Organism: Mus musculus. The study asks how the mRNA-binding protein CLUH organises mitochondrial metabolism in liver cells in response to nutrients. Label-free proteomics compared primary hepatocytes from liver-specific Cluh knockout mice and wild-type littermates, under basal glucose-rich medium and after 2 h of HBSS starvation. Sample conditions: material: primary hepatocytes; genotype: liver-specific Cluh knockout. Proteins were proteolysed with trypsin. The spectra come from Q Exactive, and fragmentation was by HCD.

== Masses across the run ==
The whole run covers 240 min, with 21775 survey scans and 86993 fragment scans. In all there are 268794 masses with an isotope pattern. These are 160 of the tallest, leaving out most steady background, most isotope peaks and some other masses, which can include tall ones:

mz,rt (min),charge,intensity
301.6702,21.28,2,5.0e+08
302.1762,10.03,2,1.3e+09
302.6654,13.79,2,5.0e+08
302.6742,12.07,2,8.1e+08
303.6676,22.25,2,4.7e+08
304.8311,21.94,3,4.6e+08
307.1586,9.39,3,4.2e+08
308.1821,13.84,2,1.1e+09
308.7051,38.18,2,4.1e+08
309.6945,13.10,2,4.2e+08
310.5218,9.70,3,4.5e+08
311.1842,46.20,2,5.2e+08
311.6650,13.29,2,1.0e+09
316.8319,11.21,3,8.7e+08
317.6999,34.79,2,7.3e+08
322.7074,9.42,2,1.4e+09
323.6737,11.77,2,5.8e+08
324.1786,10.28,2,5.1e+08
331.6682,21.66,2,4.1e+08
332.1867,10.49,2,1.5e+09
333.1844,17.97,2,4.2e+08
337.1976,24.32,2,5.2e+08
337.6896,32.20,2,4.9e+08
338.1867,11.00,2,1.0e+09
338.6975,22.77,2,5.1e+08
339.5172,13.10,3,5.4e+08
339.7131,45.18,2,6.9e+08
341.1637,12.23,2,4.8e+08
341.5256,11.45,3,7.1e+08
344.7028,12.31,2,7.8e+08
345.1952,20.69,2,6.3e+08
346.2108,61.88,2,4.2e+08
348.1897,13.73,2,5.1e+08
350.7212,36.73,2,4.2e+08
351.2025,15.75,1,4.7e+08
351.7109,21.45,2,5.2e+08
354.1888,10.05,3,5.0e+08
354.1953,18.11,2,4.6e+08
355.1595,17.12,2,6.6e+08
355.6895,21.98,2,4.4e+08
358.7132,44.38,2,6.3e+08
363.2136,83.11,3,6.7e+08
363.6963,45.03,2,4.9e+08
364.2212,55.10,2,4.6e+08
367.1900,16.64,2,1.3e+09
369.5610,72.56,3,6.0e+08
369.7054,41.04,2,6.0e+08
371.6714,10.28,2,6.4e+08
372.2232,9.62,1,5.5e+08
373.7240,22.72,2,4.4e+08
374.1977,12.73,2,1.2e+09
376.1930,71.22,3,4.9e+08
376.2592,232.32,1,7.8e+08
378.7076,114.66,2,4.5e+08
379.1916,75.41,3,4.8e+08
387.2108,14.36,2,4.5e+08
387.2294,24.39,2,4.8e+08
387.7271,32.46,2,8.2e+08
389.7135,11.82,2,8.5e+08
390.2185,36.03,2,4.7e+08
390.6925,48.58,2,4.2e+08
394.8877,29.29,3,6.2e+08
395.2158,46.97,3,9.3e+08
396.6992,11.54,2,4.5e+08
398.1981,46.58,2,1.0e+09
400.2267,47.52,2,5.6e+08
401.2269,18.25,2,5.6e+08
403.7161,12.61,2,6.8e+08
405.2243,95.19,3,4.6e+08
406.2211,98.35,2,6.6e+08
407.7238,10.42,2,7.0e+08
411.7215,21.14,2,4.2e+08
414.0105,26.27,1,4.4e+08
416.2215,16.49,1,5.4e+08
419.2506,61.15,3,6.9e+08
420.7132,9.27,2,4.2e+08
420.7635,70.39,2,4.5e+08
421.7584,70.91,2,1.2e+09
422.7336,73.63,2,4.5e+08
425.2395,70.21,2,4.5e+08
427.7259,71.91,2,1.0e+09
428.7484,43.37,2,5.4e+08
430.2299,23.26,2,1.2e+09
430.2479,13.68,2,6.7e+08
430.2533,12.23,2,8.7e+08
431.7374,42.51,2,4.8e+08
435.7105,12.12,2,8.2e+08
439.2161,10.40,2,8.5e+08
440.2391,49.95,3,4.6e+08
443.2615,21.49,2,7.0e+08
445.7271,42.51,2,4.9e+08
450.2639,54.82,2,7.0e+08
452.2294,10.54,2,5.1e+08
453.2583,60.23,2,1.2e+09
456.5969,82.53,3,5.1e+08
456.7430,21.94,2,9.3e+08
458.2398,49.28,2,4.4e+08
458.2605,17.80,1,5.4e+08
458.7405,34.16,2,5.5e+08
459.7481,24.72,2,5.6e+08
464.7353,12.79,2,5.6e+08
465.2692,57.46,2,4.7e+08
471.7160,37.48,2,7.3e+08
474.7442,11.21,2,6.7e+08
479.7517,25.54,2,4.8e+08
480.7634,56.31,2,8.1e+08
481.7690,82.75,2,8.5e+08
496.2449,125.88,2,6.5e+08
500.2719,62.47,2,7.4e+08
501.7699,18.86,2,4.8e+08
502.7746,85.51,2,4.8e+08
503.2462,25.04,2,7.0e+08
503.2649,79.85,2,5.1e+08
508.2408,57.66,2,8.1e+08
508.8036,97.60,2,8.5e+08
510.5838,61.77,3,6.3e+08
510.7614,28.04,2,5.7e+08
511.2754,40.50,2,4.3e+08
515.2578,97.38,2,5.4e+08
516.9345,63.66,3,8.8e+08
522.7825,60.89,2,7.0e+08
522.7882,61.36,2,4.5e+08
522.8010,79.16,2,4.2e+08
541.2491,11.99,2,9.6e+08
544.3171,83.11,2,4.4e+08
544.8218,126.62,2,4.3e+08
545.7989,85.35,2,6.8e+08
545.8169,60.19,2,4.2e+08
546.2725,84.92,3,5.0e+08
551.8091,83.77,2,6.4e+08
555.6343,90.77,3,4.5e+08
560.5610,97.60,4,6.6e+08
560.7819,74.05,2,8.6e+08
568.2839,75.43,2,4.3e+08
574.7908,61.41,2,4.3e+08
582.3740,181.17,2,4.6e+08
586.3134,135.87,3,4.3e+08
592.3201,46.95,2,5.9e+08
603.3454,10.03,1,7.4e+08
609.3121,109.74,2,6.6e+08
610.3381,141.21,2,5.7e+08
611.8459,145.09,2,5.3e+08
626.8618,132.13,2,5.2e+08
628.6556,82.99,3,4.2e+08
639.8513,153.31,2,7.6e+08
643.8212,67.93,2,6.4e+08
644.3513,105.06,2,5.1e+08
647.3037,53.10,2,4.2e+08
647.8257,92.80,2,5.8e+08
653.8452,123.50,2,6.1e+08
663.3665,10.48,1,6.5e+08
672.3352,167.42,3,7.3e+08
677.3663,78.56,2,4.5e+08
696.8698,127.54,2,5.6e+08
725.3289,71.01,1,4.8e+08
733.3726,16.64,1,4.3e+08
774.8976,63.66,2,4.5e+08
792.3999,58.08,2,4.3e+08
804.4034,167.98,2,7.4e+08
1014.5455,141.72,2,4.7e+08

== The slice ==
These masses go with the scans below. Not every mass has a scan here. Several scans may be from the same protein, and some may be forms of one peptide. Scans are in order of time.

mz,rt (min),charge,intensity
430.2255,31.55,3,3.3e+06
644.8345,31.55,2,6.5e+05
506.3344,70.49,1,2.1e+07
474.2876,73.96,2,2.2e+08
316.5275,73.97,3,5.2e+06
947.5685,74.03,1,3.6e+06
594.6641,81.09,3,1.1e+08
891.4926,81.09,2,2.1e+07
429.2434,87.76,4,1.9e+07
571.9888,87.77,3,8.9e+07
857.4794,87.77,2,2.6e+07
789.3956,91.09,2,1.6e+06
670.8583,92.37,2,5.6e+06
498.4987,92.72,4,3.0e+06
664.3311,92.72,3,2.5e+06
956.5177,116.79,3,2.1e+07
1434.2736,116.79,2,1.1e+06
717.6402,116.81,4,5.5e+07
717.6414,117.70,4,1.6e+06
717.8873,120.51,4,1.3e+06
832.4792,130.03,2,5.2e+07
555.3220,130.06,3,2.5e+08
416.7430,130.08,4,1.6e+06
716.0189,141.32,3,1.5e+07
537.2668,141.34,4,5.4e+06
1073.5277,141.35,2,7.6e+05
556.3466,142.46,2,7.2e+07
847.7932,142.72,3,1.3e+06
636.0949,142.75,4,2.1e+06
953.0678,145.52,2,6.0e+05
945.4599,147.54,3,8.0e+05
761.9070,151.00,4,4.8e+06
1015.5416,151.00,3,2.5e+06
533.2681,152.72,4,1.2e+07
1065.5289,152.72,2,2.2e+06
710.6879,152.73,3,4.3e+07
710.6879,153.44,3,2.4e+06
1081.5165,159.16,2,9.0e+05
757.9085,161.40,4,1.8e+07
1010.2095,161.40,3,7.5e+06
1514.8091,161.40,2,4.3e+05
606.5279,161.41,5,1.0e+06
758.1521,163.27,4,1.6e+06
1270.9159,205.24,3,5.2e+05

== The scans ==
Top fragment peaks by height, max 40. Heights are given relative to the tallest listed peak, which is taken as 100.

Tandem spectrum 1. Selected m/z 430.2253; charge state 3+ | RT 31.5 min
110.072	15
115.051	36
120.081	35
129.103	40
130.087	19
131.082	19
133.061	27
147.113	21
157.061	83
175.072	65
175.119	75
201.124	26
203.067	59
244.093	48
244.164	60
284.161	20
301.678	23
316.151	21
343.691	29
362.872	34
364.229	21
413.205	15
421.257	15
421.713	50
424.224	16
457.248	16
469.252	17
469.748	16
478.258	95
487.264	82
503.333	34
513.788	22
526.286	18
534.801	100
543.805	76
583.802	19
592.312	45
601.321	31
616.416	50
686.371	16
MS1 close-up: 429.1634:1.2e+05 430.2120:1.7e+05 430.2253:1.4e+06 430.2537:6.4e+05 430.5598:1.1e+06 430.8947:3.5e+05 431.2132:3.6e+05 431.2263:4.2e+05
Plausible peptides:
* SDLLEEDRRR, 0.99
Annotation: y(1) (175.12) | y(3)^2 (244.16) | y(4)^2 (301.68) | y(7)^2 (487.26) | y(8)^2 (543.81) | y(8)^3 (362.87) | y(9)^2 (601.32) | b(2) (203.07) | b(3) (316.15) | y(6)-H2O^2 (421.71) | y(7)-H2O^2 (478.26) | y(8)-H2O^2 (534.80) | y(9)-H2O^2 (592.31) | a(2) (175.07) | p-H2O^3 (424.22)

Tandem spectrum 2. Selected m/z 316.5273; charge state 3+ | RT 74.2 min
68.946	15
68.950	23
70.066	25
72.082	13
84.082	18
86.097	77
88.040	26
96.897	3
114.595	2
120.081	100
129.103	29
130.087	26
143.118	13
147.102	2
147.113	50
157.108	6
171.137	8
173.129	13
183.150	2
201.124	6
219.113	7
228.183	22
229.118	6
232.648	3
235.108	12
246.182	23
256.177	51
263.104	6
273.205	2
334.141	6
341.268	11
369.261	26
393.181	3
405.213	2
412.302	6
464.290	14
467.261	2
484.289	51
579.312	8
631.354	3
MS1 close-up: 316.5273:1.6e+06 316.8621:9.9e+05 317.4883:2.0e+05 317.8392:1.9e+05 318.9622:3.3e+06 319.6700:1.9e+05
Plausible peptides:
* RVIDFAVK, 0.99
Annotation: y(1) (147.11) | y(2) (246.18) | y(4) (464.29) | y(4)^2 (232.65) | y(5) (579.31) | b(2) (256.18) | b(3) (369.26) | b(4) (484.29) | b(5) (631.35) | y(1)-H2O (129.10) | y(1)-NH3 (130.09) | b(4)-NH3 (467.26) | a(2) (228.18) | a(3) (341.27) | int ID-CO (201.12) | int FA (219.11) | int ID (229.12) | int DF-CO (235.11) | int DF (263.10) | int DFA (334.14) | immonium V (72.08) | immonium K-NH3 (84.08) | immonium L/I (86.10) | immonium D (88.04) | immonium F (120.08)

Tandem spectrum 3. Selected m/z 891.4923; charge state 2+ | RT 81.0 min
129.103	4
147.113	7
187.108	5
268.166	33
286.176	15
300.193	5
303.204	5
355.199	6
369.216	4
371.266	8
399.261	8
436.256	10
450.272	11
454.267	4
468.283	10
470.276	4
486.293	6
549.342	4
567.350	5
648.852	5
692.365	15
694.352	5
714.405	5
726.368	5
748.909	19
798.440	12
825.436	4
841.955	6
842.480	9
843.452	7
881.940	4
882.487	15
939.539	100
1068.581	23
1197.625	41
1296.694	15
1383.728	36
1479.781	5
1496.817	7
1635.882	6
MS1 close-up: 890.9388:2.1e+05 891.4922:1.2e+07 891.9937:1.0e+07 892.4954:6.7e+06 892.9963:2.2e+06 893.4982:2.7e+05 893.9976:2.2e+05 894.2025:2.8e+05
Plausible peptides:
* VSVISVEEPPQRSAGVK, 0.99
Annotation: y(1) (147.11) | y(3) (303.20) | y(8) (842.48) | y(9) (939.54) | y(9)^2 (470.28) | y(10) (1068.58) | y(11) (1197.63) | y(12) (1296.69) | y(12)^2 (648.85) | y(13) (1383.73) | y(13)^2 (692.37) | y(14) (1496.82) | y(14)^2 (748.91) | y(15)^2 (798.44) | y(16)^2 (841.96) | b(2) (187.11) | b(3) (286.18) | b(4) (399.26) | b(5) (486.29) | b(7) (714.41) | b(8) (843.45) | b(14) (1479.78) | b(16) (1635.88) | y(1)-H2O (129.10) | b(3)-H2O (268.17) | b(5)-H2O (468.28) | b(6)-H2O (567.35) | b(8)-H2O (825.44) | a(4) (371.27) | p-H2O^2 (882.49) | int SVI (300.19)

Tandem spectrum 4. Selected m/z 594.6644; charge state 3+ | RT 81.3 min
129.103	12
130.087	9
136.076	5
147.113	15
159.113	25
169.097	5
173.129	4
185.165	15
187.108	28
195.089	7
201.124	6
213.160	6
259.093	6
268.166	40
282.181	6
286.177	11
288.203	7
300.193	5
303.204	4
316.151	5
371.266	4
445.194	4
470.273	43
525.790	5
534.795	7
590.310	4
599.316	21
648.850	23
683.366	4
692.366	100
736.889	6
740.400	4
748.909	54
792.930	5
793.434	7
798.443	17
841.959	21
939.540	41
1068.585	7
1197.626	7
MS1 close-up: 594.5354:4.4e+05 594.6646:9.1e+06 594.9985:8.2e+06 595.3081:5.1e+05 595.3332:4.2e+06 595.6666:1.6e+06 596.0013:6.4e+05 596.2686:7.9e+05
Same neutral mass as scan 3, in a different charge state and at about the same time. The peaks in common include scan 3's y(9)^2, y(10), y(11), y(12)^2, y(13)^2, y(14)^2, y(15)^2 and y(16)^2.
Plausible peptides:
* VSVISVEEPPQRSAGVK, 0.99
Annotation: y(1) (147.11) | y(3) (303.20) | y(9) (939.54) | y(9)^2 (470.27) | y(10) (1068.59) | y(10)^2 (534.80) | y(11) (1197.63) | y(11)^2 (599.32) | y(12)^2 (648.85) | y(13)^2 (692.37) | y(14)^2 (748.91) | y(15)^2 (798.44) | y(16)^2 (841.96) | b(2) (187.11) | b(3) (286.18) | b(14)^2 (740.40) | y(1)-H2O (129.10) | y(1)-NH3 (130.09) | y(10)-H2O^2 (525.79) | y(11)-H2O^2 (590.31) | y(13)-H2O^2 (683.37) | b(2)-H2O (169.10) | b(3)-H2O (268.17) | a(2) (159.11) | int IS-CO (173.13) | int VI-CO (185.17) | int IS (201.12) | int VI (213.16) | int EE (259.09) | int SVI-H2O (282.18) | int SVI (300.19) | int SVE (316.15) | int SVEE (445.19)

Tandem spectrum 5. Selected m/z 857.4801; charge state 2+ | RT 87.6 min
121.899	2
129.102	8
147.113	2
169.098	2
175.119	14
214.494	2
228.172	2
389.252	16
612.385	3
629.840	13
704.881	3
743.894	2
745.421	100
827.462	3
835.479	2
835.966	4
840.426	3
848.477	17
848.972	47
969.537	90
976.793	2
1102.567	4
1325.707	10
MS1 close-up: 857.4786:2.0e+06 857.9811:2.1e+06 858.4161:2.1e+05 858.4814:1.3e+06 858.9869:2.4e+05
Plausible peptides:
* VKVEREIDGGLETLR, 0.90
Annotation: y(1) (175.12) | y(3) (389.25) | y(7) (745.42) | y(10) (1102.57) | y(11)^2 (629.84) | y(13)^2 (743.89) | b(2) (228.17) | b(5) (612.39) | b(8) (969.54) | b(12) (1325.71) | b(13)-H2O^2 (704.88) | p-H2O^2 (848.48) | p-NH3^2 (848.97)

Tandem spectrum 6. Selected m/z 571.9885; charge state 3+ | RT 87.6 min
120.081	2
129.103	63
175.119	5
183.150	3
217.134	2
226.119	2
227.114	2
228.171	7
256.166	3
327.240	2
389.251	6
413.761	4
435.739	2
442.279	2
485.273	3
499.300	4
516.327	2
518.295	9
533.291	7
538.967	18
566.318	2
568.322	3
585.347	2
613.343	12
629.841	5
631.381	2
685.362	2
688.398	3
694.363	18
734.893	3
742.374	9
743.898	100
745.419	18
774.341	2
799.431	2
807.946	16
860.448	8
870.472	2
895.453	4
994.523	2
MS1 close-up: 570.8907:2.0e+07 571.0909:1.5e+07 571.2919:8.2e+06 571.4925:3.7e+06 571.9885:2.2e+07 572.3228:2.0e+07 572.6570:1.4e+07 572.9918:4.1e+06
The same neutral mass as scan 5, in a different charge state and at about the same time. Recurring here: scan 5's b(2), y(1), y(3), y(7), y(11)^2 and y(13)^2.
Plausible peptides:
* VKVEREIDGGLETLR, 0.99
Annotation: y(1) (175.12) | y(3) (389.25) | y(4) (518.30) | y(5) (631.38) | y(6) (688.40) | y(7) (745.42) | y(8) (860.45) | y(11)^2 (629.84) | y(12)^2 (694.36) | y(13)^2 (743.90) | y(14)^2 (807.95) | y(14)^3 (538.97) | b(2) (228.17) | b(3) (327.24) | b(8)^2 (485.27) | y(12)-H2O^2 (685.36) | y(13)-H2O^2 (734.89) | y(14)-NH3^2 (799.43) | b(10)-H2O^2 (533.29) | p-NH3^3 (566.32)

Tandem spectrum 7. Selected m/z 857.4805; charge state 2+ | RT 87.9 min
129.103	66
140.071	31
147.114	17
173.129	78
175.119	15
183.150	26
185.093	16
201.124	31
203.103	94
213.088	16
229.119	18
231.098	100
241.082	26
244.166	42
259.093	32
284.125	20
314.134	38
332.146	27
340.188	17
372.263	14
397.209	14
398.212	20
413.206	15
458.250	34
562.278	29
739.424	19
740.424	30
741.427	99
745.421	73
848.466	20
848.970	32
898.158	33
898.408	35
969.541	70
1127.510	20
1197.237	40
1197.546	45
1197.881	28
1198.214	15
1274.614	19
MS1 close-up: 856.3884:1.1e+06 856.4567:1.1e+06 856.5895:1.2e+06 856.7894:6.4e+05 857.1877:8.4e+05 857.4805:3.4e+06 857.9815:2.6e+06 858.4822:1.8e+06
The same precursor as scan 5 and at about the same time. The peaks in common include that scan's b(8), y(1) and y(7).
Plausible peptides:
* VKVEREIDGGLETLR, 0.60
* other, 0.40
Annotation: y(1) (175.12) | y(7) (745.42) | b(6) (741.43) | b(8) (969.54) | p-H2O^2 (848.47) | p-NH3^2 (848.97)

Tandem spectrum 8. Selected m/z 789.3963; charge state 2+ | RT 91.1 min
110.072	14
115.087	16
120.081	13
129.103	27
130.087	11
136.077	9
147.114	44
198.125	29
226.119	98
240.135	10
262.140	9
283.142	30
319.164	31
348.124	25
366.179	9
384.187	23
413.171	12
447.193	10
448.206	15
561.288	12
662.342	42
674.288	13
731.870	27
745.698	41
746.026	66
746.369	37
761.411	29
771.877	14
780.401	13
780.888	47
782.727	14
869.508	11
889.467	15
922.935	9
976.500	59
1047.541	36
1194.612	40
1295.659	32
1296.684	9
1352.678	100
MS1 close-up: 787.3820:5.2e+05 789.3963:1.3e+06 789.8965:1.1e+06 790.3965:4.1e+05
Plausible peptides:
* PQGTFASQVTLEGDK, 0.99
Annotation: y(1) (147.11) | y(2) (262.14) | y(3) (319.16) | y(4) (448.21) | y(5) (561.29) | y(6) (662.34) | y(7) (761.41) | y(8) (889.47) | y(9) (976.50) | y(10) (1047.54) | y(11) (1194.61) | y(12) (1295.66) | y(13) (1352.68) | b(2) (226.12) | b(3) (283.14) | b(4) (384.19) | y(1)-H2O (129.10) | y(1)-NH3 (130.09) | y(14)-H2O^2 (731.87) | b(4)-H2O (366.18) | a(2) (198.13) | p-H2O^2 (780.40) | p-NH3^2 (780.89) | immonium F (120.08)

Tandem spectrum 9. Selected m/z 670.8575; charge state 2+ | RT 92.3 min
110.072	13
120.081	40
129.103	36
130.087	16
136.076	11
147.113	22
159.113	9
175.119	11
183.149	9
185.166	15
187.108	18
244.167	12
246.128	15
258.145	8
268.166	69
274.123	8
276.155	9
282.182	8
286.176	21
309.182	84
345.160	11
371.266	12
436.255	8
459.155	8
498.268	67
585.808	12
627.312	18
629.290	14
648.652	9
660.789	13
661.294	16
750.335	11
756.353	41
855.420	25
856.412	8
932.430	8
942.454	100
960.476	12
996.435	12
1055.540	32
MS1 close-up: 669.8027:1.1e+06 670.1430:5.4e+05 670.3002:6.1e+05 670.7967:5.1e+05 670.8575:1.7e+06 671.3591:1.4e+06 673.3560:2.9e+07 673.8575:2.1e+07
Against scan 3, this peptide measures about 441.27 Da lighter. Recurring here: scan 3's b(2) and b(3). Moved by the same mass: that scan's y(9) to 498.27 (y(4) here), y(10) to 627.31 (y(5) here), y(11) to 756.35 (y(6) here), y(12) to 855.42 (y(7) here), y(13) to 942.45 (y(8) here).
Plausible peptides:
* VSVISVEEPPQ(deam)R, 0.95
Annotation: y(1) (175.12) | y(4) (498.27) | y(5) (627.31) | y(6) (756.35) | y(7) (855.42) | y(8) (942.45) | y(9) (1055.54) | b(2) (187.11) | b(3) (286.18) | b(3)-H2O (268.17) | a(2) (159.11)

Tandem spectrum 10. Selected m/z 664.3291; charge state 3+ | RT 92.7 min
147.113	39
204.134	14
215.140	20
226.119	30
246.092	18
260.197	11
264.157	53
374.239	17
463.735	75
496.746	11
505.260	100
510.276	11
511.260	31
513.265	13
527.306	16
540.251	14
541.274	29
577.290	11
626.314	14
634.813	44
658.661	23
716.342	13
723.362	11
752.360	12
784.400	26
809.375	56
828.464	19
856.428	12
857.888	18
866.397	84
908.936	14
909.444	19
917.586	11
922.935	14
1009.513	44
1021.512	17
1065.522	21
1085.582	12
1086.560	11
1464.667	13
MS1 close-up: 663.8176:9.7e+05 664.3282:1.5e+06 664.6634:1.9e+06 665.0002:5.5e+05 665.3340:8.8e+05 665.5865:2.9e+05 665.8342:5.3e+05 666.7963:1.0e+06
Plausible peptides:
* RRVDFHDVQDYADNIK, 0.99
Annotation: y(1) (147.11) | y(2) (260.20) | y(3) (374.24) | y(6) (723.36) | y(9) (1065.52) | y(12) (1464.67) | b(4) (527.31) | b(4)^2 (264.16) | b(7)^2 (463.74) | b(8)^2 (513.27) | b(9)^2 (577.29) | b(10)^2 (634.81) | b(11)^2 (716.34) | b(13)^2 (809.38) | b(14)^2 (866.40) | b(15)^2 (922.94) | y(15)-H2O^2 (908.94) | b(4)-NH3 (510.28) | b(7)-NH3 (909.44) | b(14)-NH3^2 (857.89) | p-NH3^3 (658.66)

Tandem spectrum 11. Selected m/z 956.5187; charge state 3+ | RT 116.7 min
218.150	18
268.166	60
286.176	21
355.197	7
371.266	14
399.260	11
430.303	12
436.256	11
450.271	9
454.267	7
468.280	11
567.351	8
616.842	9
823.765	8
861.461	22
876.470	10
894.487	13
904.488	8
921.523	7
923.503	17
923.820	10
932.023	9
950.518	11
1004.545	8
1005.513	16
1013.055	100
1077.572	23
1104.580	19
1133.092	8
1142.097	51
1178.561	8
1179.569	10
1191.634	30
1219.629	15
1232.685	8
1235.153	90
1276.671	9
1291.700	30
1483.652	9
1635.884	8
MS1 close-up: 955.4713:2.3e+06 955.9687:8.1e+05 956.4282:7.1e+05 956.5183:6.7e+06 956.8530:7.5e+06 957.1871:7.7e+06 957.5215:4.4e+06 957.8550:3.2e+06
Compared with scan 4, this peptide measures about 1085.56 Da heavier. Shared peaks include scan 4's b(3). Moved by the same mass, divided by the ion's charge: scan 4's y(1) to 1232.69 (y(11) here), y(9)^2 to 1013.06 (y(19)^2 here), y(10)^2 to 1077.57 (y(20)^2 here), y(11)^2 to 1142.10 (y(21)^2 here), y(12)^2 to 1191.63 (y(22)^2 here).
Plausible peptides:
* VSVISVEEPPQRSAGVKVETTEDLVAK, 0.90
Annotation: y(2) (218.15) | y(4) (430.30) | y(8) (876.47) | y(9) (1005.51) | y(10) (1104.58) | y(11) (1232.69) | y(11)^2 (616.84) | y(19)^2 (1013.06) | y(20)^2 (1077.57) | y(21)^2 (1142.10) | y(22)^2 (1191.63) | y(23)^2 (1235.15) | y(24)^2 (1291.70) | y(24)^3 (861.46) | y(25)^3 (894.49) | b(3) (286.18) | b(4) (399.26) | b(16) (1635.88) | b(18)^2 (932.02) | b(23)^2 (1219.63) | y(19)-NH3^2 (1004.55) | y(21)-H2O^2 (1133.09) | b(3)-H2O (268.17) | b(5)-H2O (468.28) | b(6)-H2O (567.35) | b(18)-NH3^2 (923.50) | a(4) (371.27) | p-H2O^3 (950.52)

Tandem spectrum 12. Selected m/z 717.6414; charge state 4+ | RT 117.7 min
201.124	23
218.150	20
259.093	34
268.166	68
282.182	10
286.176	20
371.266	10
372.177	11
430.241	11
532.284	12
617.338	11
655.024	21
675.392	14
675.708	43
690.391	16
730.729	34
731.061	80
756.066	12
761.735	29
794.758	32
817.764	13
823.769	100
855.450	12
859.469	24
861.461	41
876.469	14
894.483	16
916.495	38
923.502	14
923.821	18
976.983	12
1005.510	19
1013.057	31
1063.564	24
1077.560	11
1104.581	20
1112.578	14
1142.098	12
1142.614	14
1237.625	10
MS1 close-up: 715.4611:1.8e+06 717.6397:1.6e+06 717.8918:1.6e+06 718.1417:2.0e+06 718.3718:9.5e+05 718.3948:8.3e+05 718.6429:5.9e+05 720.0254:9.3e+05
Same neutral mass as scan 11, at another charge. Shared peaks include scan 11's y(2), y(8), y(9), y(10), y(19)^2, y(21)^2, y(24)^3 and y(25)^3.
Plausible peptides:
* VSVISVEEPPQRSAGVKVETTEDLVAK, 0.90
Annotation: y(2) (218.15) | y(8) (876.47) | y(9) (1005.51) | y(10) (1104.58) | y(19)^2 (1013.06) | y(19)^3 (675.71) | y(21)^2 (1142.10) | y(21)^3 (761.74) | y(22)^3 (794.76) | y(23)^3 (823.77) | y(24)^3 (861.46) | y(25)^3 (894.48) | y(26)^3 (923.50) | b(3) (286.18) | y(2)-NH3 (201.12) | b(3)-H2O (268.17) | int EE (259.09)

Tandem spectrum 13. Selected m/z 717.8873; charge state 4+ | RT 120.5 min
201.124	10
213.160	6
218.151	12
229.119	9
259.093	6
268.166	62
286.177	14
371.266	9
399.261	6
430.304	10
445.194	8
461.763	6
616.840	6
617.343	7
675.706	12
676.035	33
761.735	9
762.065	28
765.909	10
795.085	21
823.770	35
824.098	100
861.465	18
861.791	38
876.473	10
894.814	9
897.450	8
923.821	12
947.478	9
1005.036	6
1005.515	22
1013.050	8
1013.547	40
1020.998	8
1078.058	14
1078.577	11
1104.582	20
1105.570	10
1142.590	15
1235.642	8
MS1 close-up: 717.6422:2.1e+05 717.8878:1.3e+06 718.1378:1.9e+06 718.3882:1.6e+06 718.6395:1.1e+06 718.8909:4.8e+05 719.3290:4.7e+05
Compared with scan 12, this peptide measures about 0.98 Da heavier. The peaks in common include scan 12's b(3), y(2), y(8), y(9) and y(10). Moved by the same mass, divided by the ion's charge: scan 12's y(19)^2 to 1013.55, y(19)^3 to 676.04, y(21)^2 to 1142.59, y(21)^3 to 762.07, y(22)^3 to 795.09.
Plausible peptides:
* VSVISVEEPPQ(deam)RSAGVKVETTEDLVAK, 0.85
* other, 0.15
Annotation: y(2) (218.15) | y(4) (430.30) | y(8) (876.47) | y(9) (1005.52) | y(10) (1104.58) | y(11)^2 (616.84) | y(19)^2 (1013.55) | y(19)^3 (676.04) | y(20)^2 (1078.06) | y(21)^2 (1142.59) | y(21)^3 (762.07) | y(22)^3 (795.09) | y(23)^2 (1235.64) | y(23)^3 (824.10) | y(24)^3 (861.79) | y(25)^3 (894.81) | y(26)^3 (923.82) | b(3) (286.18) | b(4) (399.26) | y(2)-NH3 (201.12) | y(19)-NH3^2 (1005.04) | b(3)-H2O (268.17) | a(4) (371.27) | int VI (213.16) | int VE (229.12) | int EE (259.09) | int SVEE (445.19) | y(11)^2 M+1 (617.34)

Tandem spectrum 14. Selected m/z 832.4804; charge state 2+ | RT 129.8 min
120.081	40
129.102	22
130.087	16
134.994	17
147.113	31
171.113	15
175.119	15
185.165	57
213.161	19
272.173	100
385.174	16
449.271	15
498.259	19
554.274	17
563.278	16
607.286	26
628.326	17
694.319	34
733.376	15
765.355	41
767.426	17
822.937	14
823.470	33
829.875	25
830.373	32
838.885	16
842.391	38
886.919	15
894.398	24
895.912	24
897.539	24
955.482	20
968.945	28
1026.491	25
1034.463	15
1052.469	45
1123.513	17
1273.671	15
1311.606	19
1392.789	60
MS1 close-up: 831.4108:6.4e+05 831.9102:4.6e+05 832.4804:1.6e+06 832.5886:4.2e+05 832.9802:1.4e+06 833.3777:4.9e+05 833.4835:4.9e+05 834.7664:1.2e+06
Plausible peptides:
* LPAVVTADLRLNEPR, 0.60
* other, 0.40
Annotation: y(1) (175.12) | y(2) (272.17) | y(7) (897.54) | y(7)^2 (449.27) | b(8) (767.43) | b(13) (1392.79) | y(8)-NH3^2 (498.26) | p-H2O^2 (823.47)

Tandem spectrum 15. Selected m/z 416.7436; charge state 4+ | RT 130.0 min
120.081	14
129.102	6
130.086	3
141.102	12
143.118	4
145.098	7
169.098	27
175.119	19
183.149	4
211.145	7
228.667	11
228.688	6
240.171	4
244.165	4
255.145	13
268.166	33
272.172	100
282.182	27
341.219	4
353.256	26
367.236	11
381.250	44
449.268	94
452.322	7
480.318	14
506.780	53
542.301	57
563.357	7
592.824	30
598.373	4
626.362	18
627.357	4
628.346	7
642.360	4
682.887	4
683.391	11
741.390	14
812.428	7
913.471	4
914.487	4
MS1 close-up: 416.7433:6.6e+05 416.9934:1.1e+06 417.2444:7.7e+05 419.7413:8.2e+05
Plausible peptides:
* LPAVVTADLRLNEPR, 0.99
Annotation: y(1) (175.12) | y(2) (272.17) | y(5) (628.35) | y(7)^2 (449.27) | y(8)^2 (506.78) | y(9)^2 (542.30) | y(10)^2 (592.82) | y(11)^2 (642.36) | b(2) (211.15) | b(3) (282.18) | b(4) (381.25) | b(5) (480.32) | y(2)-NH3 (255.15) | y(12)-H2O^2 (682.89) | b(6)-H2O (563.36) | a(2) (183.15) | a(4) (353.26) | a(5) (452.32) | int PA-CO (141.10) | int PA (169.10) | int PAV (268.17) | int PAVV (367.24)

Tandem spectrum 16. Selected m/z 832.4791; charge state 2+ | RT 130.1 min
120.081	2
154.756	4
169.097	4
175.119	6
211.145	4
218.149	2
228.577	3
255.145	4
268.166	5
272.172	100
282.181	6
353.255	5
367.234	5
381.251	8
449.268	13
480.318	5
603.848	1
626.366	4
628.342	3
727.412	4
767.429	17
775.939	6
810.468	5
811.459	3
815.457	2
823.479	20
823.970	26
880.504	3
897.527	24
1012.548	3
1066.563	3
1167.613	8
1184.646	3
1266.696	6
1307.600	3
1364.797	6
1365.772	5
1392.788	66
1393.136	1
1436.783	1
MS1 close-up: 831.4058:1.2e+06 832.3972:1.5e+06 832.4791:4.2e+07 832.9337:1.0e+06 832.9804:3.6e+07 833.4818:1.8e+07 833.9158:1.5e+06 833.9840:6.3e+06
Same neutral mass as scan 15, in a different charge state and at about the same time. Recurring here: scan 15's b(2), b(3), b(4), b(5), y(1), y(2), y(5) and y(7)^2.
Plausible peptides:
* LPAVVTADLRLNEPR, 0.99
Annotation: y(1) (175.12) | y(2) (272.17) | y(5) (628.34) | y(7) (897.53) | y(7)^2 (449.27) | y(8) (1012.55) | y(10) (1184.65) | y(13)^2 (727.41) | y(14)^2 (775.94) | b(2) (211.15) | b(3) (282.18) | b(4) (381.25) | b(5) (480.32) | b(8) (767.43) | b(13) (1392.79) | y(2)-NH3 (255.15) | y(9)-NH3 (1066.56) | y(10)-NH3 (1167.61) | y(13)-NH3 (1436.78) | a(4) (353.26) | a(13) (1364.80) | p-H2O^2 (823.48) | p-NH3^2 (823.97) | int PA (169.10) | int PAV (268.17) | int PAVV (367.23)

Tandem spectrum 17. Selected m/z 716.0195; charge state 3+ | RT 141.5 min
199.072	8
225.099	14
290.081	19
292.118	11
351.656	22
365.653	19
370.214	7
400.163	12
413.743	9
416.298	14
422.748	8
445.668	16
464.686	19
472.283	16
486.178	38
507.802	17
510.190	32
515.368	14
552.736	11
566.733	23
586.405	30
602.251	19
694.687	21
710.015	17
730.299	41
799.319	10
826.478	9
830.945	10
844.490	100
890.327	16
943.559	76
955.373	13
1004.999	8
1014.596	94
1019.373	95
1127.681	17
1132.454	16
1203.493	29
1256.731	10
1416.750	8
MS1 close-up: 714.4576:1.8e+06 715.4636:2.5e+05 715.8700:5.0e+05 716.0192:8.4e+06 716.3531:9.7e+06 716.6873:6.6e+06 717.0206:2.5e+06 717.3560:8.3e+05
Plausible peptides:
* HSM(ox)NPFC(cam)EIAVEEAVRLK, 0.99
Annotation: y(3) (416.30) | y(4) (515.37) | y(5) (586.41) | y(7) (844.49) | y(7)^2 (422.75) | y(8) (943.56) | y(8)^2 (472.28) | y(9) (1014.60) | y(9)^2 (507.80) | y(10) (1127.68) | y(11) (1256.73) | y(12) (1416.75) | y(14)^2 (830.95) | y(17)^2 (1005.00) | b(2) (225.10) | b(4) (486.18) | b(5)^2 (292.12) | b(6) (730.30) | b(6)^2 (365.65) | b(7) (890.33) | b(7)^2 (445.67) | b(8) (1019.37) | b(8)^2 (510.19) | b(9) (1132.45) | b(9)^2 (566.73) | b(10) (1203.49) | b(10)^2 (602.25) | y(7)-H2O (826.48) | y(7)-H2O^2 (413.74) | b(8)-CH4SO (955.37) | p-CH4SO^3 (694.69) | p-H2O^3 (710.02) | int C(cam)E (290.08)

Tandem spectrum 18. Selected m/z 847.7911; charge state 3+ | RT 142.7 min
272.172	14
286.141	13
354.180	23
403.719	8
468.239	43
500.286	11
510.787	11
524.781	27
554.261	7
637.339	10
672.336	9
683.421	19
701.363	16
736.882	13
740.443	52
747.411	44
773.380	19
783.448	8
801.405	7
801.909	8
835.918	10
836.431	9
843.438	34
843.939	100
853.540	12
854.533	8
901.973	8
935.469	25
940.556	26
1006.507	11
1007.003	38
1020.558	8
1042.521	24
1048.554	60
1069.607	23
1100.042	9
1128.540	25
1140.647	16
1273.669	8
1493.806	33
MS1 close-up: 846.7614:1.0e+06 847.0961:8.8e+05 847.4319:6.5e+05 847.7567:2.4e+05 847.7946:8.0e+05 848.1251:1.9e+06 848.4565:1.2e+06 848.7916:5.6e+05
Plausible peptides:
* GADRGIHVEIPGAQAESLGPLQVAR, 0.90
Annotation: y(6) (683.42) | y(7) (740.44) | y(8) (853.54) | y(9) (940.56) | y(10) (1069.61) | y(11) (1140.65) | y(15) (1493.81) | y(15)^2 (747.41) | b(7)^2 (354.18) | b(8)^2 (403.72) | b(9) (935.47) | b(9)^2 (468.24) | b(10) (1048.55) | b(10)^2 (524.78) | b(13) (1273.67) | b(13)^2 (637.34) | b(14)^2 (701.36) | b(15)^2 (736.88) | b(16)^2 (801.41) | b(17)-H2O^2 (835.92) | a(10) (1020.56) | int PGAQAE (554.26) | b(16)^2 M+1 (801.91)

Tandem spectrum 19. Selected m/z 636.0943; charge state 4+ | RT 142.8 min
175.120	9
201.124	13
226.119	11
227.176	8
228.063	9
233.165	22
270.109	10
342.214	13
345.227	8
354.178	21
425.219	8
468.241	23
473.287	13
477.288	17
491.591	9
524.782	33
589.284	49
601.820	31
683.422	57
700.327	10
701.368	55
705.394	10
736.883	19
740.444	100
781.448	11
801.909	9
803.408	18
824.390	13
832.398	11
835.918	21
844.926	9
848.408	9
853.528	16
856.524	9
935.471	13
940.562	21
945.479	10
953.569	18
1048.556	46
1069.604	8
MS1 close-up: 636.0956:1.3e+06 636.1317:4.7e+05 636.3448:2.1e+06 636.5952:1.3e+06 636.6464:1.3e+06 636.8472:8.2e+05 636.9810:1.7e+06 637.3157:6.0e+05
Same neutral mass as scan 18, at another charge and at about the same time. The peaks in common include scan 18's b(10)^2, b(14)^2, b(15)^2, y(6), y(7), y(8), y(9) and y(10).
Plausible peptides:
* GADRGIHVEIPGAQAESLGPLQVAR, 0.99
Annotation: y(1) (175.12) | y(3) (345.23) | y(4) (473.29) | y(6) (683.42) | y(6)^2 (342.21) | y(7) (740.44) | y(8) (853.53) | y(9) (940.56) | y(10) (1069.60) | b(9) (935.47) | b(9)^2 (468.24) | b(10) (1048.56) | b(10)^2 (524.78) | b(12)^2 (601.82) | b(14)^2 (701.37) | b(15)^2 (736.88) | b(15)^3 (491.59) | b(17)^2 (844.93) | b(17)-H2O^2 (835.92) | int SL (201.12) | int PGA (226.12) | int PGAQ (354.18) | int PGAQA (425.22)

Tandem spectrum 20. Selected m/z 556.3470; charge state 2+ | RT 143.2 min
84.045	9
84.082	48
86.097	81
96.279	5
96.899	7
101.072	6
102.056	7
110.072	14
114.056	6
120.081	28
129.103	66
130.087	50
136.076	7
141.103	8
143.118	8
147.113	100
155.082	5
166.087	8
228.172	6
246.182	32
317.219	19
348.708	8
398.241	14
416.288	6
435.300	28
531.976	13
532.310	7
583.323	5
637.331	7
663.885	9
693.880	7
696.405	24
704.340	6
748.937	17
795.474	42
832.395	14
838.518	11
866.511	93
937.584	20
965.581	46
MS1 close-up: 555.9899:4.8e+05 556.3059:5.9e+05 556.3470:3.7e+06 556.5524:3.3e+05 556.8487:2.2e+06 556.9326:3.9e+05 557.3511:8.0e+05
Plausible peptides:
* (ac)-AELRALVAVK, 0.99
Annotation: y(1) (147.11) | y(2) (246.18) | y(3) (317.22) | y(4) (416.29) | y(8)^2 (435.30) | b(1) (114.06) | b(5) (583.32) | b(6) (696.41) | b(6)^2 (348.71) | b(7) (795.47) | b(7)^2 (398.24) | b(8) (866.51) | b(9) (965.58) | y(1)-H2O (129.10) | y(1)-NH3 (130.09) | y(2)-H2O (228.17) | a(8) (838.52) | a(9) (937.58) | immonium E-H2O (84.05) | immonium K-NH3 (84.08) | immonium L/I (86.10) | immonium E (102.06)

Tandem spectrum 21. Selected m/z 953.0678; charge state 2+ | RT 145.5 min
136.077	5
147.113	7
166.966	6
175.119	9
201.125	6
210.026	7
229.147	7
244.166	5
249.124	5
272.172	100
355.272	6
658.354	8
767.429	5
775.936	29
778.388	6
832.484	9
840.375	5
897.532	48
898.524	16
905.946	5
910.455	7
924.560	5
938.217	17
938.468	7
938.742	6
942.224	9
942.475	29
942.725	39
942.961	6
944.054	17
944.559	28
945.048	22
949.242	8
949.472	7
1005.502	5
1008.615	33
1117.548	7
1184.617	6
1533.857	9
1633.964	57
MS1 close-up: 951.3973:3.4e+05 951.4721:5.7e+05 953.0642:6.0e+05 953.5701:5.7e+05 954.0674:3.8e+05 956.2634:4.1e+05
Compared with scan 16, this peptide measures about 241.18 Da heavier. Shared peaks include that scan's y(1), y(2), y(7) and y(14)^2. Moved by the same mass: scan 16's b(8) to 1008.62 (b(10) here), b(13) to 1633.96 (b(15) here).
Plausible peptides:
* LKLPAVVTADLRLNEPR, 0.90
Annotation: y(1) (175.12) | y(2) (272.17) | y(7) (897.53) | y(10) (1184.62) | y(14)^2 (775.94) | y(15)^2 (832.48) | b(3) (355.27) | b(10) (1008.62) | b(15) (1633.96) | y(6)-NH3 (767.43) | y(14)-NH3 (1533.86) | p-H2O^2 (944.05) | p-NH3^2 (944.56) | int VT (201.13)

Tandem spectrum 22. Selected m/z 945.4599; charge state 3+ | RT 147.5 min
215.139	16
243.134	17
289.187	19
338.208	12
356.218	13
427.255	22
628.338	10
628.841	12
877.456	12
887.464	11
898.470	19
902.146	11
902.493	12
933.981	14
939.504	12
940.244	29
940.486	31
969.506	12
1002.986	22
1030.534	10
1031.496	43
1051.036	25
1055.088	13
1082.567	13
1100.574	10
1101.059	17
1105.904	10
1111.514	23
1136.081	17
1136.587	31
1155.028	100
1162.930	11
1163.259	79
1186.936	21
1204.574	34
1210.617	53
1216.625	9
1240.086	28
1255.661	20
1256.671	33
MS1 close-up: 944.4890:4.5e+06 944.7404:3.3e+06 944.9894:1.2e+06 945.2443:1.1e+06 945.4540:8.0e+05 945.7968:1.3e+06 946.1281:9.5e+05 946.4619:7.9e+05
Plausible peptides:
* EIIAVSC(cam)GPSQC(cam)QETIRTALAMGADR, 0.90
Annotation: y(18)^2 (1002.99) | y(19)^2 (1031.50) | y(20)^2 (1111.51) | y(21)^2 (1155.03) | y(22)^2 (1204.57) | y(23)^2 (1240.09) | b(2) (243.13) | b(3) (356.22) | b(4) (427.26) | b(3)-H2O (338.21) | a(2) (215.14)

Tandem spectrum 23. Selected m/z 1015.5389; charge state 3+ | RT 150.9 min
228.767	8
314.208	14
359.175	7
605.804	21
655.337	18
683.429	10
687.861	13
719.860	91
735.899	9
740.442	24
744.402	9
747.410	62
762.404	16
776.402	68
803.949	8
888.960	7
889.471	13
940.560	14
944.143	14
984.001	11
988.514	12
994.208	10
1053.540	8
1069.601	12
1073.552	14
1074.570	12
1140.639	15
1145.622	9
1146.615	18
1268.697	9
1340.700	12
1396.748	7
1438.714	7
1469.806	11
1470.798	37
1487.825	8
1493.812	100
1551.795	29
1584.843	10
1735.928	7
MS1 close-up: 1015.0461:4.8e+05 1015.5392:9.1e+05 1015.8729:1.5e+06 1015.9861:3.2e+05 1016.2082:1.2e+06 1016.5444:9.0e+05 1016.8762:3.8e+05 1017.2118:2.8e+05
Compared with scan 18, the neutral mass is about 503.24 Da heavier. Shared peaks include that scan's y(7), y(9), y(10), y(11), y(15) and y(15)^2. Moved by the same mass, divided by the ion's charge: scan 18's b(7)^2 to 605.80 (b(12)^2 here), b(8)^2 to 655.34 (b(13)^2 here), b(9) to 1438.71 (b(14) here), b(9)^2 to 719.86 (b(14)^2 here), b(10) to 1551.80 (b(15) here).
Plausible peptides:
* TALAM(ox)GADRGIHVEIPGAQAESLGPLQVAR, 0.90
Annotation: y(7) (740.44) | y(9) (940.56) | y(10) (1069.60) | y(11) (1140.64) | y(12) (1268.70) | y(14) (1396.75) | y(15) (1493.81) | y(15)^2 (747.41) | y(16)^2 (803.95) | y(17) (1735.93) | b(11) (1073.55) | b(12)^2 (605.80) | b(13)^2 (655.34) | b(14) (1438.71) | b(14)^2 (719.86) | b(15) (1551.80) | b(15)^2 (776.40) | b(18)^2 (888.96) | b(20)^2 (988.51) | b(16)-CH4SO (1584.84) | p-CH4SO^3 (994.21)

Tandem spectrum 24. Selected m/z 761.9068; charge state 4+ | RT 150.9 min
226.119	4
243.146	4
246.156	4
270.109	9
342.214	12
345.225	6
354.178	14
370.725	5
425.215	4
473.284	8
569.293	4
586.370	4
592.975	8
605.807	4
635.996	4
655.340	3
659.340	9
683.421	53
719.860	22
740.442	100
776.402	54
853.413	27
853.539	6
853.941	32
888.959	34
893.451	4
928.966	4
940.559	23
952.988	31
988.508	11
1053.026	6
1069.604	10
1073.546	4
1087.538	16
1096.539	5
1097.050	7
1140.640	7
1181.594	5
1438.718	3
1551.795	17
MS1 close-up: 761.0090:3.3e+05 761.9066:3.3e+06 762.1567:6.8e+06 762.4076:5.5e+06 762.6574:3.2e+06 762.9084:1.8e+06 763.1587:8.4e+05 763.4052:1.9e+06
The same neutral mass as scan 23, in a different charge state and at about the same time. Recurring here: scan 23's b(15), b(15)^2, b(18)^2, b(20)^2, y(7), y(9), y(10) and y(11).
Plausible peptides:
* TALAM(ox)GADRGIHVEIPGAQAESLGPLQVAR, 0.99
Annotation: y(2) (246.16) | y(3) (345.23) | y(4) (473.28) | y(5) (586.37) | y(6) (683.42) | y(6)^2 (342.21) | y(7) (740.44) | y(7)^2 (370.73) | y(9) (940.56) | y(10) (1069.60) | y(11) (1140.64) | b(11) (1073.55) | b(12)^2 (605.81) | b(13)^2 (655.34) | b(14) (1438.72) | b(14)^2 (719.86) | b(15) (1551.80) | b(15)^2 (776.40) | b(17)^3 (569.29) | b(18)^2 (888.96) | b(18)^3 (592.98) | b(19)^2 (952.99) | b(20)^2 (988.51) | b(20)^3 (659.34) | b(21)^2 (1053.03) | b(22)^2 (1096.54) | b(24)^2 (1181.59) | b(22)-H2O^2 (1087.54) | int PGA (226.12) | int PGAQ (354.18) | int PGAQA (425.22) | b(22)^2 M+1 (1097.05)

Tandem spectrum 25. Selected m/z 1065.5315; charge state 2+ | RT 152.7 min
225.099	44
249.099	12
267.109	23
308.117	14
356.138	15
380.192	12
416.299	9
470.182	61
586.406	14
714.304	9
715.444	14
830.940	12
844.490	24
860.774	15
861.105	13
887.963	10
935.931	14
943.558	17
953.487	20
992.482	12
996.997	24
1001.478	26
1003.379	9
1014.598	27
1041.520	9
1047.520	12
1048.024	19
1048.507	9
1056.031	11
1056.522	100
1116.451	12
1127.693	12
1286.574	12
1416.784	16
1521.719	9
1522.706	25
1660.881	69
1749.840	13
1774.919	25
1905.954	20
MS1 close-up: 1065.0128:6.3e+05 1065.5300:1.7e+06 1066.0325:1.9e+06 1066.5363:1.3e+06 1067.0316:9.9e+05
Relative to scan 17, the neutral mass is about 15.99 Da lighter. Shared peaks include scan 17's b(2), y(3), y(5), y(7), y(8), y(9), y(10) and y(14)^2. Moved by the same mass, divided by the ion's charge: that scan's b(4) to 470.18, b(6) to 714.30, b(8) to 1003.38, b(9) to 1116.45, y(17)^2 to 997.00.
Plausible peptides:
* HSMNPFC(cam)EIAVEEAVRLK, 0.99
Annotation: y(3) (416.30) | y(5) (586.41) | y(6) (715.44) | y(7) (844.49) | y(8) (943.56) | y(9) (1014.60) | y(10) (1127.69) | y(14) (1660.88) | y(14)^2 (830.94) | y(15) (1774.92) | y(15)^2 (887.96) | y(16) (1905.95) | y(16)^2 (953.49) | y(17)^2 (997.00) | b(2) (225.10) | b(3) (356.14) | b(4) (470.18) | b(6) (714.30) | b(8) (1003.38) | b(9) (1116.45) | b(11) (1286.57) | b(16)^2 (935.93) | b(17)^2 (992.48) | p-H2O^2 (1056.52)

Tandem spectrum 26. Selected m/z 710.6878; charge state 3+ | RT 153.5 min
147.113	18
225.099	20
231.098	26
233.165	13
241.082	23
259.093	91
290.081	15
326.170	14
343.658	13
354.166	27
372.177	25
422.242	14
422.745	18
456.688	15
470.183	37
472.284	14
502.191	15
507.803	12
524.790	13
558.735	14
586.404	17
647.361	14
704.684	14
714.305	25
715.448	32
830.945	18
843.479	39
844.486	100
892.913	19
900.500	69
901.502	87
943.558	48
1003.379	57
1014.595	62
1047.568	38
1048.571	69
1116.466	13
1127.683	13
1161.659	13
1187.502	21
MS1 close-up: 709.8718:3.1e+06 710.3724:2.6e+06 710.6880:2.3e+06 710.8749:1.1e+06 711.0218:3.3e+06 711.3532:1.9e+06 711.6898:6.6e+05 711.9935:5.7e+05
The same neutral mass as scan 25, at another charge. Shared peaks include scan 25's b(9), y(5), y(6), y(7), y(8), y(9), y(10) and y(14)^2.
Plausible peptides:
* HSMNPFC(cam)EIAVEEAVRLK, 0.99
Annotation: y(1) (147.11) | y(5) (586.40) | y(6) (715.45) | y(7) (844.49) | y(7)^2 (422.75) | y(8) (943.56) | y(8)^2 (472.28) | y(9) (1014.60) | y(9)^2 (507.80) | y(10) (1127.68) | y(14)^2 (830.95) | b(2) (225.10) | b(4) (470.18) | b(6) (714.31) | b(8) (1003.38) | b(8)^2 (502.19) | b(9) (1116.47) | b(9)^2 (558.74) | b(10) (1187.50) | p-H2O^3 (704.68) | int C(cam)E (290.08)
Looks chimeric with: EEIFGPVQQIMK/2 at m/z 709.87, with b(2) (259.09) | b(3) (372.18) | y(7) (843.48) | y(8) (900.50) | y(9) (1047.57)

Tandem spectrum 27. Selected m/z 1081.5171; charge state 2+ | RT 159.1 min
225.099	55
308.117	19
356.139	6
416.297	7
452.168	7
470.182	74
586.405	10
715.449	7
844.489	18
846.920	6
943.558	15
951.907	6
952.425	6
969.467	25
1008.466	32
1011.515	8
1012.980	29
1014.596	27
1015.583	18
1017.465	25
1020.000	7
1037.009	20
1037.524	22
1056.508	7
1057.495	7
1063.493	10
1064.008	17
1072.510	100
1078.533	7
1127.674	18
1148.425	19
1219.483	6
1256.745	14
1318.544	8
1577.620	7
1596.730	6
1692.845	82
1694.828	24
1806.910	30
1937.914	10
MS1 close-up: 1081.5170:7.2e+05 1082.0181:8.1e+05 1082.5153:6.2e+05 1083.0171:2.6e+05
Plausible peptides: unknown

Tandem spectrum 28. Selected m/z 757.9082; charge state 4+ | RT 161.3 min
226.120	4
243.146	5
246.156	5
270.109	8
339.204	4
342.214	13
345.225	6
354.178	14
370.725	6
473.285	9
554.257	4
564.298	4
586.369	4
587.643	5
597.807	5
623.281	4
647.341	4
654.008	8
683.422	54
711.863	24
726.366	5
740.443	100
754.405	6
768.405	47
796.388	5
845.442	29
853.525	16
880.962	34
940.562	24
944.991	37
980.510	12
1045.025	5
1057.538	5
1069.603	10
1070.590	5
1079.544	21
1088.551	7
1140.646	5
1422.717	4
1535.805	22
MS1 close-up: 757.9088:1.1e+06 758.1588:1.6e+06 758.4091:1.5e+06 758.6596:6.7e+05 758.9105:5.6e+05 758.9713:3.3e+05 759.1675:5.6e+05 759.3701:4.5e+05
Against scan 23, the neutral mass is about 15.99 Da lighter. Shared peaks include that scan's y(7), y(9), y(10) and y(11). Moved by the same mass, divided by the ion's charge: that scan's b(12)^2 to 597.81, b(13)^2 to 647.34, b(14) to 1422.72, b(14)^2 to 711.86, b(15) to 1535.81.
Plausible peptides:
* TALAMGADRGIHVEIPGAQAESLGPLQVAR, 0.99
Annotation: y(2) (246.16) | y(3) (345.23) | y(4) (473.29) | y(5) (586.37) | y(6) (683.42) | y(6)^2 (342.21) | y(7) (740.44) | y(7)^2 (370.73) | y(8) (853.53) | y(9) (940.56) | y(10) (1069.60) | y(11) (1140.65) | b(12)^2 (597.81) | b(13)^2 (647.34) | b(14) (1422.72) | b(14)^2 (711.86) | b(15) (1535.81) | b(15)^2 (768.41) | b(17)^2 (845.44) | b(18)^2 (880.96) | b(18)^3 (587.64) | b(19)^2 (944.99) | b(20)^2 (980.51) | b(20)^3 (654.01) | b(21)^2 (1045.03) | b(22)^2 (1088.55) | b(4)-H2O (339.20) | b(22)-H2O^2 (1079.54) | int PGA (226.12) | int PGAQ (354.18) | int PGAQAE (554.26)

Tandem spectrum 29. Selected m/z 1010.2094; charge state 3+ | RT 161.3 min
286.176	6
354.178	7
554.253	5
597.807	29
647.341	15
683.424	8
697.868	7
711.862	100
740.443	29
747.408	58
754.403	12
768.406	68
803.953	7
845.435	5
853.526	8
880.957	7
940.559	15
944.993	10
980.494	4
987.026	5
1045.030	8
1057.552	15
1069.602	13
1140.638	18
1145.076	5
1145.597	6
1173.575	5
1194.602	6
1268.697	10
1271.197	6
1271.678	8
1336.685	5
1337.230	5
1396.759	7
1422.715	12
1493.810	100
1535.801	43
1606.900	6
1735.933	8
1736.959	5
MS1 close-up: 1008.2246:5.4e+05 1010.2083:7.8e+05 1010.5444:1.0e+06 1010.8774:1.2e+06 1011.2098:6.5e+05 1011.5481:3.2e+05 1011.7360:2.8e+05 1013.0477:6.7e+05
Same neutral mass as scan 28, in a different charge state and at about the same time. Shared peaks include that scan's b(19)^2, b(21)^2, y(6), y(7), y(8), y(9), y(10) and y(11).
Plausible peptides:
* TALAMGADRGIHVEIPGAQAESLGPLQVAR, 0.99
Annotation: y(6) (683.42) | y(7) (740.44) | y(8) (853.53) | y(9) (940.56) | y(10) (1069.60) | y(11) (1140.64) | y(12) (1268.70) | y(14) (1396.76) | y(15) (1493.81) | y(15)^2 (747.41) | y(16) (1606.90) | y(16)^2 (803.95) | y(17) (1735.93) | b(3) (286.18) | b(11) (1057.55) | b(12) (1194.60) | b(12)^2 (597.81) | b(13)^2 (647.34) | b(14) (1422.72) | b(14)^2 (711.86) | b(15) (1535.80) | b(15)^2 (768.41) | b(17)^2 (845.44) | b(18)^2 (880.96) | b(19)^2 (944.99) | b(21)^2 (1045.03) | b(23)^2 (1145.08) | int PGAQ (354.18) | int PGAQAE (554.25)

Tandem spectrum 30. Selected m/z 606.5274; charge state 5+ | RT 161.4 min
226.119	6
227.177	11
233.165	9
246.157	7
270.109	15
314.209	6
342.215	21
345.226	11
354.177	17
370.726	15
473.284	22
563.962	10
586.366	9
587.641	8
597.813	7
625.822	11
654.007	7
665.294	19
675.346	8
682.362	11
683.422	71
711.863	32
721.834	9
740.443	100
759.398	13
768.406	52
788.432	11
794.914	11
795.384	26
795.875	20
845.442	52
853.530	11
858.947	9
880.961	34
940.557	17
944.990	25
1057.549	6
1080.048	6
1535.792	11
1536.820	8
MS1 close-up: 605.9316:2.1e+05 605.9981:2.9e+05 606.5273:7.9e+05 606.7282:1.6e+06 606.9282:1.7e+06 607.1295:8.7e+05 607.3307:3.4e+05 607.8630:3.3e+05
The same neutral mass as scan 28, at another charge and at about the same time. Shared peaks include scan 28's y(4), y(5), y(6), y(6)^2, y(7), y(7)^2, y(8) and y(9).
Plausible peptides:
* TALAMGADRGIHVEIPGAQAESLGPLQVAR, 0.99
Annotation: y(2) (246.16) | y(3) (345.23) | y(4) (473.28) | y(5) (586.37) | y(6) (683.42) | y(6)^2 (342.22) | y(7) (740.44) | y(7)^2 (370.73) | y(8) (853.53) | y(9) (940.56) | b(11) (1057.55) | b(12)^2 (597.81) | b(14)^2 (711.86) | b(15) (1535.79) | b(15)^2 (768.41) | b(17)^2 (845.44) | b(17)^3 (563.96) | b(18)^2 (880.96) | b(18)^3 (587.64) | b(19)^2 (944.99) | b(20)^3 (654.01) | b(15)-H2O^2 (759.40) | int PGA (226.12) | int PGAQ (354.18)

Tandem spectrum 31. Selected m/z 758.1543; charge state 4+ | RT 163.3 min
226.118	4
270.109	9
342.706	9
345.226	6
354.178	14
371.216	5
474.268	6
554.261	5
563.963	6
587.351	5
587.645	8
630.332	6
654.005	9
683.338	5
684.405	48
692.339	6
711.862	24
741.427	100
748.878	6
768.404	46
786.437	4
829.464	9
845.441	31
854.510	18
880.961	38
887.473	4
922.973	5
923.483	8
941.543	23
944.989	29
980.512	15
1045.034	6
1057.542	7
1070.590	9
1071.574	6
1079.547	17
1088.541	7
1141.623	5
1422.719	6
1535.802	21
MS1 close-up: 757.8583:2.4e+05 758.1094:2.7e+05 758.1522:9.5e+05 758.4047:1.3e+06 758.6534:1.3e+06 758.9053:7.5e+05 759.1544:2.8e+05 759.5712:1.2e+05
Compared with scan 29, the neutral mass is about 0.98 Da heavier. Recurring here: that scan's b(14), b(14)^2, b(15), b(15)^2, b(17)^2, b(18)^2, b(19)^2 and b(21)^2. Shifted by that mass: scan 29's y(6) to 684.41, y(7) to 741.43, y(8) to 854.51, y(9) to 941.54, y(10) to 1070.59.
Plausible peptides:
* TALAMGADRGIHVEIPGAQAESLGPLQ(deam)VAR, 0.90
Annotation: y(3) (345.23) | y(4) (474.27) | y(5) (587.35) | y(6) (684.41) | y(6)^2 (342.71) | y(7) (741.43) | y(7)^2 (371.22) | y(8) (854.51) | y(9) (941.54) | y(10) (1070.59) | y(11) (1141.62) | b(11) (1057.54) | b(14) (1422.72) | b(14)^2 (711.86) | b(15) (1535.80) | b(15)^2 (768.40) | b(17)^2 (845.44) | b(17)^3 (563.96) | b(18)^2 (880.96) | b(18)^3 (587.65) | b(19)^2 (944.99) | b(19)^3 (630.33) | b(20)^2 (980.51) | b(20)^3 (654.01) | b(21)^2 (1045.03) | b(22)^2 (1088.54) | b(22)-H2O^2 (1079.55) | int PGA (226.12) | int PGAQ (354.18) | int PGAQAE (554.26)

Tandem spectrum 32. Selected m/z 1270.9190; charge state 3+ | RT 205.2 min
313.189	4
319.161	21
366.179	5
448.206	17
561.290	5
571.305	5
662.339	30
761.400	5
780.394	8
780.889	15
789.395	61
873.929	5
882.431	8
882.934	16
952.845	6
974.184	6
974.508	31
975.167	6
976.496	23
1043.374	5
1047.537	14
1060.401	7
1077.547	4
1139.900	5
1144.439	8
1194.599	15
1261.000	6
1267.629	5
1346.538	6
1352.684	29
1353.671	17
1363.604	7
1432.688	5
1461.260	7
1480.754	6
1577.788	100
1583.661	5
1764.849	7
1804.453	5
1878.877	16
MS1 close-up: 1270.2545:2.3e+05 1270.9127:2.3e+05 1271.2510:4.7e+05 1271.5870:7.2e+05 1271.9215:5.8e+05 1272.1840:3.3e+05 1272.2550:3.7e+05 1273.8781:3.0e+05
Against scan 8, this peptide measures about 2232.96 Da heavier. Recurring here: that scan's y(4), y(5), y(6), y(7), y(9), y(10), y(11) and y(13).
Plausible peptides:
* QAIDDDC(cam)NQTGQMTAGLLDWPQGTFASQVTLEGDK, 0.90
Annotation: y(3) (319.16) | y(4) (448.21) | y(5) (561.29) | y(6) (662.34) | y(7) (761.40) | y(9) (976.50) | y(10) (1047.54) | y(11) (1194.60) | y(13) (1352.68) | y(14) (1480.75) | y(15) (1577.79) | y(15)^2 (789.40) | y(16)^2 (882.43) | y(17) (1878.88) | b(3) (313.19) | b(9) (1060.40) | b(12) (1346.54) | y(15)-H2O^2 (780.39) | y(15)-NH3^2 (780.89) | y(16)-NH3^2 (873.93) | b(9)-NH3 (1043.37) | b(10)-NH3 (1144.44) | y(16)^2 M+1 (882.93)

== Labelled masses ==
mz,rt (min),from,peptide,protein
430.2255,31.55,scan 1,SDLLEEDRRR,Rab24
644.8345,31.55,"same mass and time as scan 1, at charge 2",SDLLEEDRRR,Rab24
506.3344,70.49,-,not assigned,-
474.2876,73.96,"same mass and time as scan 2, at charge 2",RVIDFAVK,Etfb
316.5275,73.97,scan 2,RVIDFAVK,Etfb
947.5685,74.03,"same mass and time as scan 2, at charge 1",RVIDFAVK,Etfb
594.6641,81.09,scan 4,VSVISVEEPPQRSAGVK,Etfb
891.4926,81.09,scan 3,VSVISVEEPPQRSAGVK,Etfb
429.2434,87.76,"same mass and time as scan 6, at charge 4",VKVEREIDGGLETLR,Etfb
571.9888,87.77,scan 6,VKVEREIDGGLETLR,Etfb
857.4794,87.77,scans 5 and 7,VKVEREIDGGLETLR,Etfb
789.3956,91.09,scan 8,PQGTFASQVTLEGDK,Etfb
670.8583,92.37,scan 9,VSVISVEEPPQ(deam)R,Etfb
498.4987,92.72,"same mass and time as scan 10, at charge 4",RRVDFHDVQDYADNIK,Rab24
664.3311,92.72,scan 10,RRVDFHDVQDYADNIK,Rab24
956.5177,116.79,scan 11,VSVISVEEPPQRSAGVKVETTEDLVAK,Etfb
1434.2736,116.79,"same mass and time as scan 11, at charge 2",VSVISVEEPPQRSAGVKVETTEDLVAK,Etfb
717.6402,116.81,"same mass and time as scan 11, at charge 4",VSVISVEEPPQRSAGVKVETTEDLVAK,Etfb
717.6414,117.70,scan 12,VSVISVEEPPQRSAGVKVETTEDLVAK,Etfb
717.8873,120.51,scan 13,VSVISVEEPPQ(deam)RSAGVKVETTEDLVAK,Etfb
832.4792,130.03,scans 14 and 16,LPAVVTADLRLNEPR,Etfb
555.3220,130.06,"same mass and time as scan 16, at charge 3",LPAVVTADLRLNEPR,Etfb
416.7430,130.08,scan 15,LPAVVTADLRLNEPR,Etfb
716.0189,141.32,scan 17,HSM(ox)NPFC(cam)EIAVEEAVRLK,Etfb
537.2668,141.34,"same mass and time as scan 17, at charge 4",HSM(ox)NPFC(cam)EIAVEEAVRLK,Etfb
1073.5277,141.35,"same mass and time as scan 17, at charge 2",HSM(ox)NPFC(cam)EIAVEEAVRLK,Etfb
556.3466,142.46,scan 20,(ac)-AELRALVAVK,Etfb
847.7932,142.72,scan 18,GADRGIHVEIPGAQAESLGPLQVAR,Etfb
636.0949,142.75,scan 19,GADRGIHVEIPGAQAESLGPLQVAR,Etfb
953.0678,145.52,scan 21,LKLPAVVTADLRLNEPR,Etfb
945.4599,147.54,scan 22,EIIAVSC(cam)GPSQC(cam)QETIRTALAMGADR,Etfb
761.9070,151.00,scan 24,TALAM(ox)GADRGIHVEIPGAQAESLGPLQVAR,Etfb
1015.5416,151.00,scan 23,TALAM(ox)GADRGIHVEIPGAQAESLGPLQVAR,Etfb
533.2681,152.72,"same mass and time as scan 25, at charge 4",HSMNPFC(cam)EIAVEEAVRLK,Etfb
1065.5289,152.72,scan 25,HSMNPFC(cam)EIAVEEAVRLK,Etfb
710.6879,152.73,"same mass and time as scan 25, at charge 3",HSMNPFC(cam)EIAVEEAVRLK,Etfb
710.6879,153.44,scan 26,HSMNPFC(cam)EIAVEEAVRLK,Etfb
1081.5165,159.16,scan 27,not assigned,-
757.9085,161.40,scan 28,TALAMGADRGIHVEIPGAQAESLGPLQVAR,Etfb
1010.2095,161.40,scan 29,TALAMGADRGIHVEIPGAQAESLGPLQVAR,Etfb
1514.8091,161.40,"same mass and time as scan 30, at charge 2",TALAMGADRGIHVEIPGAQAESLGPLQVAR,Etfb
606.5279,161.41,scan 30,TALAMGADRGIHVEIPGAQAESLGPLQVAR,Etfb
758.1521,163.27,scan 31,TALAMGADRGIHVEIPGAQAESLGPLQ(deam)VAR,Etfb
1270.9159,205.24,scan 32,QAIDDDC(cam)NQTGQMTAGLLDWPQGTFASQVTLEGDK,Etfb

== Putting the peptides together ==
- Scans 1 and 10: 2 peptides of Ras-related protein Rab-24 (Rab24, P35290). These scans cover residues 122-147 of its 203 residues.
- Scans 2, 3, 4, 5, 6, 8, 9, 11, 12, 13, 15, 16, 17, 18, 19, 20, 21, 22, 23, 24, 25, 26, 28, 29, 30, 31 and 32: 14 peptides of Electron transfer flavoprotein subunit beta (Etfb, Q9DCW4). These scans cover residues 2-19, 36-53, 60-106, 125-191 and 222-248 of its 255 residues. Scans 7 and 14 may belong here too.